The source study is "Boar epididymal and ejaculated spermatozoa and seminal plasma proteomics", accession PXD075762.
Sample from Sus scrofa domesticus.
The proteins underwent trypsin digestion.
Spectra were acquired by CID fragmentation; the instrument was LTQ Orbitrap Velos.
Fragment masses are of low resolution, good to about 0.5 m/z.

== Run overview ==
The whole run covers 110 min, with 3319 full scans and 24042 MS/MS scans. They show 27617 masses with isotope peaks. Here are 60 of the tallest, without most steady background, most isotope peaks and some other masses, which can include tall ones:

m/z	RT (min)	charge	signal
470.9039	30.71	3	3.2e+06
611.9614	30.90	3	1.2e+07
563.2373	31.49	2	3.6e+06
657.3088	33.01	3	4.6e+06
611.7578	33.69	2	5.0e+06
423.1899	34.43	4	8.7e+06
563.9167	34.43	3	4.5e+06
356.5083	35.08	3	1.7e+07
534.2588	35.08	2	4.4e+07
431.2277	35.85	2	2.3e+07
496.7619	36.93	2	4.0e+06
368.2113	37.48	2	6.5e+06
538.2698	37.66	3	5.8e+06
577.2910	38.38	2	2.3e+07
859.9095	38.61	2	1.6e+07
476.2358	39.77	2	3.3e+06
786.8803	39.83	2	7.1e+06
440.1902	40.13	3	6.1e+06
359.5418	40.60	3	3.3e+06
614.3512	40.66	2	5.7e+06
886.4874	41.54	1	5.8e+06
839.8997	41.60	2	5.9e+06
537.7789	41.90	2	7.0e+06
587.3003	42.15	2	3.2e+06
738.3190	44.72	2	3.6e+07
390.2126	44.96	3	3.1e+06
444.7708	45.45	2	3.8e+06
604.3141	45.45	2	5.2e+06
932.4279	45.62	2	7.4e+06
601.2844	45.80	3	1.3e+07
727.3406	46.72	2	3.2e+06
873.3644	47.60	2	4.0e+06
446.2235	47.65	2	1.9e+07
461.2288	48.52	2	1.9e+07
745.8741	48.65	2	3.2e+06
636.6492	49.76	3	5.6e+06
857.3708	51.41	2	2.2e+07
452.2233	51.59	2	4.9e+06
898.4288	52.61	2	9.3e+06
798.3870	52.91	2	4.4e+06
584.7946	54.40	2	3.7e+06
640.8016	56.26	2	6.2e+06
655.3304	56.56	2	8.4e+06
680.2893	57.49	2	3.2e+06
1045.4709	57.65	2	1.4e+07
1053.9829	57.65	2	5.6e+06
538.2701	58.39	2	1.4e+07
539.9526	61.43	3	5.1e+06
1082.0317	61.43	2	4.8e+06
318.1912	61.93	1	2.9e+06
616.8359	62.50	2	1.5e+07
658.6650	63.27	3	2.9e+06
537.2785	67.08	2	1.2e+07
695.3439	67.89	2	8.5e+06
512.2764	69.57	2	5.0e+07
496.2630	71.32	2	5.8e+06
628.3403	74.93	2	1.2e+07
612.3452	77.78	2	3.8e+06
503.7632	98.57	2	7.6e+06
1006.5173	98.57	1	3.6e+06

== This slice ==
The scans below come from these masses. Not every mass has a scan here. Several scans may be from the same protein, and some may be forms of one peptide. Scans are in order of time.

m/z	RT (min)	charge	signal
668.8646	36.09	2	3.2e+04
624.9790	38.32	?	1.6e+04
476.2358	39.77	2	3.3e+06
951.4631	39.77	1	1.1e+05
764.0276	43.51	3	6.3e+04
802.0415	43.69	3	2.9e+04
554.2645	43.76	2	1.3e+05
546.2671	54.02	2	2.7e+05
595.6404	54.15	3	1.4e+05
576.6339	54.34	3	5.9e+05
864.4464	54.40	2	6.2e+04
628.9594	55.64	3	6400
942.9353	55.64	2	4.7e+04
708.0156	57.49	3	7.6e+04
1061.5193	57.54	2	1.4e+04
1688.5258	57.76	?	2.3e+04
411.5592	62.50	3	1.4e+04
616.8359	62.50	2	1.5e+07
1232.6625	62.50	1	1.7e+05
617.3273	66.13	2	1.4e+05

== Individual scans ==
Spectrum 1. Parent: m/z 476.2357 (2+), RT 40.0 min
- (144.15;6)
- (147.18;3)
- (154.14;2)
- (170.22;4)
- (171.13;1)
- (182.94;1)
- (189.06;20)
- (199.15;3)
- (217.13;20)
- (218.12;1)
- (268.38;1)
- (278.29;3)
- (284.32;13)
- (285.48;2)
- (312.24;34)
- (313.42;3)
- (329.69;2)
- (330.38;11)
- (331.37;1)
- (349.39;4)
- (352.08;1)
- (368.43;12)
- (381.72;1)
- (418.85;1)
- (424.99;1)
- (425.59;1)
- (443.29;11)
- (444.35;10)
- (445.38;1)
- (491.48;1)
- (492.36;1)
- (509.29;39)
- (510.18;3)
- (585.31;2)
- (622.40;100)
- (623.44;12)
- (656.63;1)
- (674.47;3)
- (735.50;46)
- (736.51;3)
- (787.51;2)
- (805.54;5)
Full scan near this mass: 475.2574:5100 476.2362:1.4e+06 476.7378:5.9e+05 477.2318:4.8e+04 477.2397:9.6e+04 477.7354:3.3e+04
What each peak is: 147.18 is y1; 189.06 is a2; 199.15 is b2-H2O; 217.13 is b2; 278.29 is y2; 330.38 is b3; 349.39 is y3; 368.43 is y6^2; 443.29 is b4; 509.29 is y4; 510.18 is y4 M+1; 622.40 is y5; 623.44 is y5 M+1; 674.47 is b6; 735.50 is y6; 736.51 is y6 M+1; 787.51 is b7-H2O; 805.54 is b7
Leading candidate: DTIIC[+57.0215]AMK (prob. 99%)
Source protein: Sperm acrosome membrane-associated protein 3 (SPACA3, A0A8D0NQ40)

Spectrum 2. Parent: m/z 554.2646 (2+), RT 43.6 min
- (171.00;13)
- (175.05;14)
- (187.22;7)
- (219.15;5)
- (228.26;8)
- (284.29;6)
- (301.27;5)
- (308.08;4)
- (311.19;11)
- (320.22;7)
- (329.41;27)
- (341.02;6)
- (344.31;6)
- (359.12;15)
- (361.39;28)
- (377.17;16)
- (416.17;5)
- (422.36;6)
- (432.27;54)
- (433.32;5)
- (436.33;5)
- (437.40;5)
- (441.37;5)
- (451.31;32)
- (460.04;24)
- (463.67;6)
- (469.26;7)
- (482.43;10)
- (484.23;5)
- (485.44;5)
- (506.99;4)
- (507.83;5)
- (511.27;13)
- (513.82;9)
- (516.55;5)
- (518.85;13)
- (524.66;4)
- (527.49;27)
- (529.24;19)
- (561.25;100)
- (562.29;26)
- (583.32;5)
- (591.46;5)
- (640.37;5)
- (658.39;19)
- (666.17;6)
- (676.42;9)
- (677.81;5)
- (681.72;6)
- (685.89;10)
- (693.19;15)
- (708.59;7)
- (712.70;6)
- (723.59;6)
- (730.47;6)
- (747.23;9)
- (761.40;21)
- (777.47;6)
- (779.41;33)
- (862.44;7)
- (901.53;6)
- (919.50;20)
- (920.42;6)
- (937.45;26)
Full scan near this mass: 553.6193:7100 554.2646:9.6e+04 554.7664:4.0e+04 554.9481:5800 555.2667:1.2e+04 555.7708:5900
What each peak is: 171.00 is b2; 175.05 is y1; 228.26 is b3; 311.19 is b4-H2O; 329.41 is b4; 361.39 is y2; 432.27 is y3; 433.32 is y3 M+1; 469.26 is y7^2; 529.24 is b5-H2O; 561.25 is y4; 562.29 is y4 M+1; 658.39 is b6-H2O; 676.42 is b6; 747.23 is b7; 761.40 is y5-H2O; 779.41 is y5; 862.44 is y6-H2O; 919.50 is y7-H2O; 937.45 is y7
Leading candidate: GLGTW[+31.9898]EAWR (prob. 90%)
Source protein: Sperm acrosome membrane-associated protein 3 (SPACA3, A0A8D0NQ40)

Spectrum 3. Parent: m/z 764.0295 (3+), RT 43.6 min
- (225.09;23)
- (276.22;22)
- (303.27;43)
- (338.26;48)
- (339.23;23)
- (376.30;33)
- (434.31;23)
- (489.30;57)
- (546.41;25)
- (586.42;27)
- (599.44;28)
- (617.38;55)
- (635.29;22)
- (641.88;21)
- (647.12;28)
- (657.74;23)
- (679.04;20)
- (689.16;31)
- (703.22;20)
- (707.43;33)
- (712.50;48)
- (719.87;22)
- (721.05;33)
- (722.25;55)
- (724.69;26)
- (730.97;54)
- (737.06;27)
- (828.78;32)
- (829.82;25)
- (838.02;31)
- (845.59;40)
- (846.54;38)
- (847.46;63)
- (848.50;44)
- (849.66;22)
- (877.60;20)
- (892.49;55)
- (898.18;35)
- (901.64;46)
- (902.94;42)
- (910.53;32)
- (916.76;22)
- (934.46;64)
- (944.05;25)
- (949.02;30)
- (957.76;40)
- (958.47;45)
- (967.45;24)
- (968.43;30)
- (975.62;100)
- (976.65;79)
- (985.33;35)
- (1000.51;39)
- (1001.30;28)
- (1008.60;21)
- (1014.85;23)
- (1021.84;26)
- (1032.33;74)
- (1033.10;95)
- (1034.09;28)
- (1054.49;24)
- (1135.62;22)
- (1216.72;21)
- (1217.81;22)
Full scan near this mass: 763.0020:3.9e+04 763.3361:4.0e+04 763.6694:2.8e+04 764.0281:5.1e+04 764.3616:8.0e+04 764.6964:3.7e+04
What each peak is: 376.30 is y3; 489.30 is y4; 599.44 is y5-H2O; 617.38 is y5; 635.29 is b13^2; 679.04 is b14^2; 707.43 is b15^2; 877.60 is y7; 892.49 is b9-H2O or b18-H2O^2; 901.64 is b18^2; 910.53 is b9; 934.46 is y8; 949.02 is b19-H2O^2; 967.45 is b10; 1014.85 is b20^2 or y19-H2O^2; 1054.49 is b11; 1135.62 is y10
Leading candidate: TAAVDHEADGSTNSGIFQINSR (prob. 99%)
Source protein: Sperm acrosome membrane-associated protein 3 (SPACA3, A0A8D0NQ40)

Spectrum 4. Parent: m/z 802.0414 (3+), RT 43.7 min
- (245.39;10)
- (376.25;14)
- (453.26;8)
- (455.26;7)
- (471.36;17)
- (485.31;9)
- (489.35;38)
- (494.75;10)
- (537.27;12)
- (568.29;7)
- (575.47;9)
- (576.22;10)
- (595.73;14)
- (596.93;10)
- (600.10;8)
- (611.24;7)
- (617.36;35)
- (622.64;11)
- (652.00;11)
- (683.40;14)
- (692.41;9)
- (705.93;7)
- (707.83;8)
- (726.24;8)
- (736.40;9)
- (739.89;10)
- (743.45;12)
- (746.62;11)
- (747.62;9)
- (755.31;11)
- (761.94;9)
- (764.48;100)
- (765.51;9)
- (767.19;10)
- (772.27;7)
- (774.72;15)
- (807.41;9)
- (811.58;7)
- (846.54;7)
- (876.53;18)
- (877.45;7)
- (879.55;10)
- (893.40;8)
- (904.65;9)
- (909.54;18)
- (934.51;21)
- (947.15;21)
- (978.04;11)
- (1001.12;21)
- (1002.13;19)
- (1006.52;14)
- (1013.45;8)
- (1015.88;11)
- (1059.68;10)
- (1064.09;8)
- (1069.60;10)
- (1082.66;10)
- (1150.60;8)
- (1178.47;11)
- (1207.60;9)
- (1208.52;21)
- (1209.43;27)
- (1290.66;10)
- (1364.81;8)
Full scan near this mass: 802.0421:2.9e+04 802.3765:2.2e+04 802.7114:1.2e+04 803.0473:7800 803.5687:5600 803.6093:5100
Compared with scan 3, the neutral mass is about 114.04 Da heavier. Shared peaks include that scan's y3, y4, y5 and y8.
What each peak is: 245.39 is y4^2; 376.25 is y3; 455.26 is b9^2; 471.36 is y4-H2O; 489.35 is y4; 568.29 is y10^2; 617.36 is y5; 683.40 is b14-H2O^2 or y19^3; 692.41 is b14^2 or b7-NH3; 764.48 is y6; 765.51 is y6 M+1; 909.54 is b9; 934.51 is y8; 1059.68 is y20^2
Leading candidate: NTAAVDHEADGSTNSGIFQINSR (prob. 90%)
Source protein: Sperm acrosome membrane-associated protein 3 (SPACA3, A0A8D0NQ40)

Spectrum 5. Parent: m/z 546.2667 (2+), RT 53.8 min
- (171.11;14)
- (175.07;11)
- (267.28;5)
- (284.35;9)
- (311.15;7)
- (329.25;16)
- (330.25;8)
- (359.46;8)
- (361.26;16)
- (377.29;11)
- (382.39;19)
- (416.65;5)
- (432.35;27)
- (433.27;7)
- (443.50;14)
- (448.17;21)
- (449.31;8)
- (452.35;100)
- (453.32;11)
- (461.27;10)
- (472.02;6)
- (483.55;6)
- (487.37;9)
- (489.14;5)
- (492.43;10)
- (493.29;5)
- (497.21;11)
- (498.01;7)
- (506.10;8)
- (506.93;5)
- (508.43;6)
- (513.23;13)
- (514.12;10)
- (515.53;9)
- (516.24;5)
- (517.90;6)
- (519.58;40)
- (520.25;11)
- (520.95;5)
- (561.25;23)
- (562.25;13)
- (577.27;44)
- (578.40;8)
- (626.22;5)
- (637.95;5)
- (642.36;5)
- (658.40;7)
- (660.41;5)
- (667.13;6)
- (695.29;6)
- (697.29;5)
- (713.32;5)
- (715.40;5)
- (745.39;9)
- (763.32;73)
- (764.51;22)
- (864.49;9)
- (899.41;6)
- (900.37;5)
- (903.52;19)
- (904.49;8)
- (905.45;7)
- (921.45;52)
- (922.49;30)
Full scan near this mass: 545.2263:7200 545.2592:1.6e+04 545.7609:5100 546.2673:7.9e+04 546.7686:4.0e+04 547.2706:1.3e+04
What each peak is: 171.11 is b2; 175.07 is y1; 311.15 is b4-H2O; 329.25 is b4; 377.29 is y2; 382.39 is y5^2; 448.17 is y3; 449.31 is y3 M+1; 452.35 is y7-H2O^2; 461.27 is y7^2; 497.21 is b5-H2O; 517.90 is y8^2; 577.27 is y4; 578.40 is y4 M+1; 626.22 is b6-H2O; 697.29 is b7-H2O; 715.40 is b7; 763.32 is y5; 764.51 is y5 M+1; 864.49 is y6; 899.41 is b8-H2O; 921.45 is y7; 922.49 is y7 M+1
Leading candidate: GLGTWEAW[+15.9949]R (prob. 45%); or GLGTW[+15.9949]EAWR (prob. 30%)
Positional isomers that this scan does not fully resolve.
Source protein: Sperm acrosome membrane-associated protein 3 (SPACA3, A0A8D0NQ40), if the peptide is right

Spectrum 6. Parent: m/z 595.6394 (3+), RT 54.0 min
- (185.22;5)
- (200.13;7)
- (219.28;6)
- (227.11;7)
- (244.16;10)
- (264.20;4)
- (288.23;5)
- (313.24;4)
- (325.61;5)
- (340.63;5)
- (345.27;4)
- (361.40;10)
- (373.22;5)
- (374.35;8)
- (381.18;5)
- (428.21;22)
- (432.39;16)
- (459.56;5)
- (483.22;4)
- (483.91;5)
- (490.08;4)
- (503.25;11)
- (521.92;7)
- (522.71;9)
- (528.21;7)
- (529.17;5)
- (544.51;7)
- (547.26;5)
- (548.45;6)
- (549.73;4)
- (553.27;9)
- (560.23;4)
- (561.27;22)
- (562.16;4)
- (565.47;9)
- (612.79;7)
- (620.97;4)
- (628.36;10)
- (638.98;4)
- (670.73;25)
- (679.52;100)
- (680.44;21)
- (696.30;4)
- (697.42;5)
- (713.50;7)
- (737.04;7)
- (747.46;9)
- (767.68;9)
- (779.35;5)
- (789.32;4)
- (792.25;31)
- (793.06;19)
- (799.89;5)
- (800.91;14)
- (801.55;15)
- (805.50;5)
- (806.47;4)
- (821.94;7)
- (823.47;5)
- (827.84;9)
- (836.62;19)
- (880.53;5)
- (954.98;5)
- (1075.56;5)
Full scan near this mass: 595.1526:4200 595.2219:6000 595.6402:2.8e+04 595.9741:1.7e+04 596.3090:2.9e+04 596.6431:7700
Compared with scan 2, the neutral mass is about 677.38 Da heavier. Recurring here: that scan's y2, y3 and y4.
What each peak is: 185.22 is b2; 313.24 is b3; 361.40 is y2; 374.35 is y5^2; 428.21 is b4; 432.39 is y3; 561.27 is y4; 562.16 is y4 M+1; 670.73 is y11-H2O^2; 679.52 is y11^2; 737.04 is y12^2; 747.46 is y5; 767.68 is b7; 792.25 is y13-H2O^2; 800.91 is y13^2; 836.62 is y14^2; 880.53 is b8; 1075.56 is y9
Leading candidate: IAQDPK[+57.0215]GLGTWEAWR (prob. 65%)
Source protein: Sperm acrosome membrane-associated protein 3 (SPACA3, A0A8D0NQ40), if the peptide is right

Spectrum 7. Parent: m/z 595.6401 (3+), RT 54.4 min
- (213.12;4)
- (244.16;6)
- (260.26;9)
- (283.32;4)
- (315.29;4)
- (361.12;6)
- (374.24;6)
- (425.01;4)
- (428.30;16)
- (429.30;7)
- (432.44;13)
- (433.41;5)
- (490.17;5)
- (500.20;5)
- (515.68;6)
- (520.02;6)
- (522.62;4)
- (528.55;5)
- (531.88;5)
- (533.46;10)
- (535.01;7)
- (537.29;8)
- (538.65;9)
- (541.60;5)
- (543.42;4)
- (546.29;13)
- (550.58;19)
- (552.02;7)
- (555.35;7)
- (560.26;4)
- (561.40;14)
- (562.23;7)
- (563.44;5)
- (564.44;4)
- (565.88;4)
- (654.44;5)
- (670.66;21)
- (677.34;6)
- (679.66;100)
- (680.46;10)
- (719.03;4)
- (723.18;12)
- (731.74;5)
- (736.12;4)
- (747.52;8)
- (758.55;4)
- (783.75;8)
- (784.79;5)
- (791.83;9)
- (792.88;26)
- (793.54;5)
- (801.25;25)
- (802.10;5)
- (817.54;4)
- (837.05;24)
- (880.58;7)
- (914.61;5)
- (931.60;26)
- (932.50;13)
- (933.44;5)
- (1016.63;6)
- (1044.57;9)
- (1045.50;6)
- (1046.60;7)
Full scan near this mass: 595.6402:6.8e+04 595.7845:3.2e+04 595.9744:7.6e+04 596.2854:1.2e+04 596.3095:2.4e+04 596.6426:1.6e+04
What each peak is: 428.30 is b4; 432.44 is y3; 433.41 is y3 M+1; 520.02 is b10^2; 538.65 is y9^2; 543.42 is y4-H2O; 561.40 is y4; 562.23 is y4 M+1; 670.66 is y11-H2O^2; 679.66 is y11^2; 747.52 is y5; 801.25 is y13^2; 880.58 is b8
Leading candidate: IAQDPK[+57.0215]GLGTWEAWR (prob. 70%)
Source protein: Sperm acrosome membrane-associated protein 3 (SPACA3, A0A8D0NQ40), if the peptide is right

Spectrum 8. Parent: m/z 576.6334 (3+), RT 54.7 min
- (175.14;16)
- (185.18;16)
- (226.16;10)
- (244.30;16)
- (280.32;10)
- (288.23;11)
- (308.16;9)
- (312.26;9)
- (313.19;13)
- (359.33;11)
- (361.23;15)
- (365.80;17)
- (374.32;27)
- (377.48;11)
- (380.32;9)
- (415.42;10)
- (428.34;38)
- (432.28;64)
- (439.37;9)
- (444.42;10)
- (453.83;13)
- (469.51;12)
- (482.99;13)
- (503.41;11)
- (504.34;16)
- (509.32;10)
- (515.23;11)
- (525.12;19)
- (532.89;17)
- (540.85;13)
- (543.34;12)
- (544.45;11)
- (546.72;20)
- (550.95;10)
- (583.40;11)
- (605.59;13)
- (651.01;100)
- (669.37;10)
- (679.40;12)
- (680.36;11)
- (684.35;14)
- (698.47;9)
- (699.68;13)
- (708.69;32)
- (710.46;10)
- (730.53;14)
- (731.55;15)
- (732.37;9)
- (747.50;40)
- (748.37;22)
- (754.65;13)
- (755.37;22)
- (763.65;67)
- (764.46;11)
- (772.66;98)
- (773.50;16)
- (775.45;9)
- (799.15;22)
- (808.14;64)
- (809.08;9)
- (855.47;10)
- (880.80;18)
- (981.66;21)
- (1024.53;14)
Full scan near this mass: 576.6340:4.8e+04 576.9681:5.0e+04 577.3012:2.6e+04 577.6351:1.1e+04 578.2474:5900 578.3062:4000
Compared with scan 2, the neutral mass is about 620.36 Da heavier. The peaks in common include that scan's y1, y2 and y3.
What each peak is: 175.14 is y1; 185.18 is b2; 313.19 is b3; 361.23 is y2; 428.34 is b4; 432.28 is y3; 525.12 is b5; 543.34 is y4-H2O; 651.01 is y11^2; 684.35 is b13^2; 708.69 is y12^2; 710.46 is b7; 747.50 is y5; 748.37 is y5 M+1; 763.65 is y13-H2O^2; 772.66 is y13^2; 808.14 is y14^2; 981.66 is b10
Leading candidate: IAQDPKGLGTWEAWR (prob. 99%)
Source protein: Sperm acrosome membrane-associated protein 3 (SPACA3, A0A8D0NQ40)

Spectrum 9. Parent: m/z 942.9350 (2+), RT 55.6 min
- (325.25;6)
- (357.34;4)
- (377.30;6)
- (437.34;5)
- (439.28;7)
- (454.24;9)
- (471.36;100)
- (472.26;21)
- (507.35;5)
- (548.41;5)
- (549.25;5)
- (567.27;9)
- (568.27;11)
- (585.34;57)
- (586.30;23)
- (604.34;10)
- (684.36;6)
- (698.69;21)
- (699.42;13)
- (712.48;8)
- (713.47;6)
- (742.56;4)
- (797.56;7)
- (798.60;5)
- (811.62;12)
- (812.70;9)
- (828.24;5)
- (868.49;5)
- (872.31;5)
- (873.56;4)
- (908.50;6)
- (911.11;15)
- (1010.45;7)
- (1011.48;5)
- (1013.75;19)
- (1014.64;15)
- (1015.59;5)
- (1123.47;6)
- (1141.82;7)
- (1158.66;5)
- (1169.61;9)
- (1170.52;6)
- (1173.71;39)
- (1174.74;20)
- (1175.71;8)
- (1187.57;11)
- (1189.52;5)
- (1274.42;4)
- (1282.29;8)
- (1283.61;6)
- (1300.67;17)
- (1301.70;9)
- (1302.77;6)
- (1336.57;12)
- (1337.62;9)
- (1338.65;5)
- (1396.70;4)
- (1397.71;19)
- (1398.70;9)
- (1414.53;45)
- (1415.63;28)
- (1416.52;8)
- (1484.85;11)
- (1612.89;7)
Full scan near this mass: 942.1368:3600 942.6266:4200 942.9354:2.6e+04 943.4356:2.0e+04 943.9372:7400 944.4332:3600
What each peak is: 357.34 is y3-NH3; 454.24 is y4-NH3; 471.36 is y4; 472.26 is y4 M+1; 507.35 is y9^2; 568.27 is y5-NH3; 585.34 is y5; 586.30 is y5 M+1; 684.36 is a5; 698.69 is y6; 712.48 is b5; 742.56 is y12^2; 811.62 is y7; 872.31 is b6; 908.50 is y8-H2O; 1013.75 is y9; 1014.64 is y9 M+1; 1169.61 is b9-H2O; 1173.71 is y10; 1174.74 is y10 M+1; 1187.57 is b9; 1283.61 is b10-NH3; 1300.67 is b10; 1301.70 is b10 M+1; 1336.57 is y11; 1337.62 is y11 M+1; 1396.70 is b11-H2O; 1397.71 is b11-NH3; 1398.70 is b11-NH3 M+1; 1414.53 is b11; 1415.63 is b11 M+1
Leading candidate: LC[+57.0215]QM[+15.9949]YC[+57.0215]SDLLNPNLK (prob. 99%)
Source protein: Sperm acrosome membrane-associated protein 3 (SPACA3, A0A8D0NQ40)

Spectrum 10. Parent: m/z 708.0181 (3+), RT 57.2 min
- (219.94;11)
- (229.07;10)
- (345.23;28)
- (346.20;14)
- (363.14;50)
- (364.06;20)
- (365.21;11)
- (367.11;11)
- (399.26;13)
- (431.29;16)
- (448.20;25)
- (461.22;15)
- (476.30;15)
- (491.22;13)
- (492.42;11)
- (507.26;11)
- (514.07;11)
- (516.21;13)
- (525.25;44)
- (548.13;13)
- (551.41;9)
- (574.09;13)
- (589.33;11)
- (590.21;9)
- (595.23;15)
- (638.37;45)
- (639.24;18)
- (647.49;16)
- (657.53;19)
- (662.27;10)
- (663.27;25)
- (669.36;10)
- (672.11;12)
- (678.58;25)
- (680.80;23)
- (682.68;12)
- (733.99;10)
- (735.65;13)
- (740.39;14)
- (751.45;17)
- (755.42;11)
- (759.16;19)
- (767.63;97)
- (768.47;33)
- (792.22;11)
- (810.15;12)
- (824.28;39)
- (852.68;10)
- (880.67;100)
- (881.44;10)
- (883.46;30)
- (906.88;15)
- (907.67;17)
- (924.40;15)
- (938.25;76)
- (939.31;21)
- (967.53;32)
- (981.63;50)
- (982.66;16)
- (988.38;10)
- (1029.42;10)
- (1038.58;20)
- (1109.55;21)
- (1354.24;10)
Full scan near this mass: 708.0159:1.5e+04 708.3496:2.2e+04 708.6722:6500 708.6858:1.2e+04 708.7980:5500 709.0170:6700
What each peak is: 345.23 is b3-H2O; 363.14 is b3; 365.21 is y3; 448.20 is a4; 476.30 is b4; 507.26 is y4-H2O; 525.25 is y4; 589.33 is b5; 638.37 is y5; 639.24 is y5 M+1; 733.99 is b13-H2O^2; 751.45 is y6; 767.63 is y13^2; 824.28 is y14^2; 880.67 is y15^2; 938.25 is y16^2; 967.53 is y8; 981.63 is y17^2; 988.38 is b17^2
Leading candidate: C[+57.0215]SDLLNPNLKDTIIC[+57.0215]AM[+15.9949]K (prob. 98%)
Source protein: Sperm acrosome membrane-associated protein 3 (SPACA3, A0A8D0NQ40)

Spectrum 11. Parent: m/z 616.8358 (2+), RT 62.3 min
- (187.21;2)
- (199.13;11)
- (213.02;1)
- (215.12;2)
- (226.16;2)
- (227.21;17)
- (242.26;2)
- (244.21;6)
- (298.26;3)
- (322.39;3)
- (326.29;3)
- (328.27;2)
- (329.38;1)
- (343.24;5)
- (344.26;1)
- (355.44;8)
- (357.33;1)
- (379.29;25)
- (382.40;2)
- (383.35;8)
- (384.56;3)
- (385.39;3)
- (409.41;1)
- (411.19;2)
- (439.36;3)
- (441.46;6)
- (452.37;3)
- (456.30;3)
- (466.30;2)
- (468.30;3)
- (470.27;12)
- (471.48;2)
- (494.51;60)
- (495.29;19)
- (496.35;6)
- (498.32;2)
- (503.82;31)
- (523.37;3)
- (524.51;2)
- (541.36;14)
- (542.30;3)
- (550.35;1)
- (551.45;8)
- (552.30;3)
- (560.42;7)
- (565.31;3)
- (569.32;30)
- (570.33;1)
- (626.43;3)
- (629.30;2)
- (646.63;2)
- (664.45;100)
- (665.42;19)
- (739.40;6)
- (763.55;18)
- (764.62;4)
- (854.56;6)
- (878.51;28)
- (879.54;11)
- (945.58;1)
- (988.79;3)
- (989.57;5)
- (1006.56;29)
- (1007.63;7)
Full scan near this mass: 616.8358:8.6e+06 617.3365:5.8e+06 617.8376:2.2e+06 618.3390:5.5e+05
What each peak is: 199.13 is a2; 227.21 is b2; 322.39 is y2; 355.44 is b3; 379.29 is y3; 382.40 is y7^2; 452.37 is b4-H2O; 470.27 is b4; 494.51 is y4; 503.82 is y9^2; 541.36 is a5; 560.42 is y10^2; 569.32 is b5; 570.33 is b5 M+1; 626.43 is b6; 664.45 is y6; 665.42 is y6 M+1; 739.40 is b7; 763.55 is y7; 764.62 is y7 M+1; 854.56 is b8; 878.51 is y8; 879.54 is y8 M+1; 989.57 is y9-NH3; 1006.56 is y9; 1007.63 is y9 M+1
Leading candidate: LLQDVGLDGFR (prob. 99%)
Source protein: Sperm acrosome membrane-associated protein 3 (SPACA3, A0A8D0NQ40)

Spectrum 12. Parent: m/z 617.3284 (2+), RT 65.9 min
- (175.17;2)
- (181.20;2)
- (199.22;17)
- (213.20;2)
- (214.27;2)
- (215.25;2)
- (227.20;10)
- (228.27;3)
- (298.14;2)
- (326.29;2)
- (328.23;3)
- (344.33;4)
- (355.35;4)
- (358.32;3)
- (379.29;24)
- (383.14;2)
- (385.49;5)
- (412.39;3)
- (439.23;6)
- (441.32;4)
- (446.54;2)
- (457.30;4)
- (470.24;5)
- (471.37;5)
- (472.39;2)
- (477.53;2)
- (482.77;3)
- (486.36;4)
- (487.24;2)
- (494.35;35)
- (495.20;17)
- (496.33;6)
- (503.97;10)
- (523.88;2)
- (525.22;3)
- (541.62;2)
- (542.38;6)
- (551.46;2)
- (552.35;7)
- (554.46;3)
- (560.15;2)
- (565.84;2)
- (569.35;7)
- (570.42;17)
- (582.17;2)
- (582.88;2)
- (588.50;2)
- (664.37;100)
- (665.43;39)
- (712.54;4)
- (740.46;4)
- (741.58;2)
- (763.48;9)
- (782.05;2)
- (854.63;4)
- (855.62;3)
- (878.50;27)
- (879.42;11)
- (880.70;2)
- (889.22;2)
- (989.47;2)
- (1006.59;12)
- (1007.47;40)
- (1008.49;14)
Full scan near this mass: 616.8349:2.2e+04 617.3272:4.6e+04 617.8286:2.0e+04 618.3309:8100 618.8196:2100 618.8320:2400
Against scan 11, the neutral mass is about 0.99 Da heavier. The peaks in common include scan 11's b2, y3, y4, y6, y7 and y8.
What each peak is: 175.17 is y1; 199.22 is a2; 227.20 is b2; 328.23 is a3; 379.29 is y3; 494.35 is y4; 542.38 is a5; 552.35 is b5-H2O; 570.42 is b5; 664.37 is y6; 665.43 is y6 M+1; 740.46 is b7; 741.58 is b7 M+1; 763.48 is y7; 878.50 is y8; 879.42 is y8 M+1; 989.47 is y9-H2O; 1007.47 is y9; 1008.49 is y9 M+1
Leading candidate: LLQ[+0.9840]DVGLDGFR (prob. 65%); or LLQDVGLDGFR selected as M+1 (prob. 25%)
Either deamidation, or the instrument picked a heavier isotope.
Source protein: Sperm acrosome membrane-associated protein 3 (SPACA3, A0A8D0NQ40)

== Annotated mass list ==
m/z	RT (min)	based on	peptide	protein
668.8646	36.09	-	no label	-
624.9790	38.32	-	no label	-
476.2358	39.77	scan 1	DTIIC[+57.0215]AMK	SPACA3
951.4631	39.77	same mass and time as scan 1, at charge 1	DTIIC[+57.0215]AMK	SPACA3
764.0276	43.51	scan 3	TAAVDHEADGSTNSGIFQINSR	SPACA3
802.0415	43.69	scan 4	NTAAVDHEADGSTNSGIFQINSR	SPACA3
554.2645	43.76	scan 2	GLGTW[+31.9898]EAWR	SPACA3
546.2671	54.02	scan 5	GLGTWEAW[+15.9949]R (only a guess)	SPACA3, if the peptide is right
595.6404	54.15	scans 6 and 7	IAQDPK[+57.0215]GLGTWEAWR (uncertain)	SPACA3, if the peptide is right
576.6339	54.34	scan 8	IAQDPKGLGTWEAWR	SPACA3
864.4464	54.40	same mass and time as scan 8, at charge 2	IAQDPKGLGTWEAWR	SPACA3
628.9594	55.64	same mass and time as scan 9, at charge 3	LC[+57.0215]QM[+15.9949]YC[+57.0215]SDLLNPNLK	SPACA3
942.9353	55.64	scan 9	LC[+57.0215]QM[+15.9949]YC[+57.0215]SDLLNPNLK	SPACA3
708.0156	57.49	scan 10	C[+57.0215]SDLLNPNLKDTIIC[+57.0215]AM[+15.9949]K	SPACA3
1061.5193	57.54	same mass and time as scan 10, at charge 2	C[+57.0215]SDLLNPNLKDTIIC[+57.0215]AM[+15.9949]K	SPACA3
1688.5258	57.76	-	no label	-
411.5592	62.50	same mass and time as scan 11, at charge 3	LLQDVGLDGFR	SPACA3
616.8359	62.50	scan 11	LLQDVGLDGFR	SPACA3
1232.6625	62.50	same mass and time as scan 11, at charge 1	LLQDVGLDGFR	SPACA3
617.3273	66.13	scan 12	LLQ[+0.9840]DVGLDGFR (uncertain)	SPACA3

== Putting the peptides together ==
- Scans 1, 2, 3, 4, 8, 9, 10, 11 and 12: 8 peptides of Sperm acrosome membrane-associated protein 3 (SPACA3, A0A8D0NQ40). These scans cover residues 46-56, 74-96 and 109-146 of its 163 residues. Scans 5, 6 and 7 may belong here too.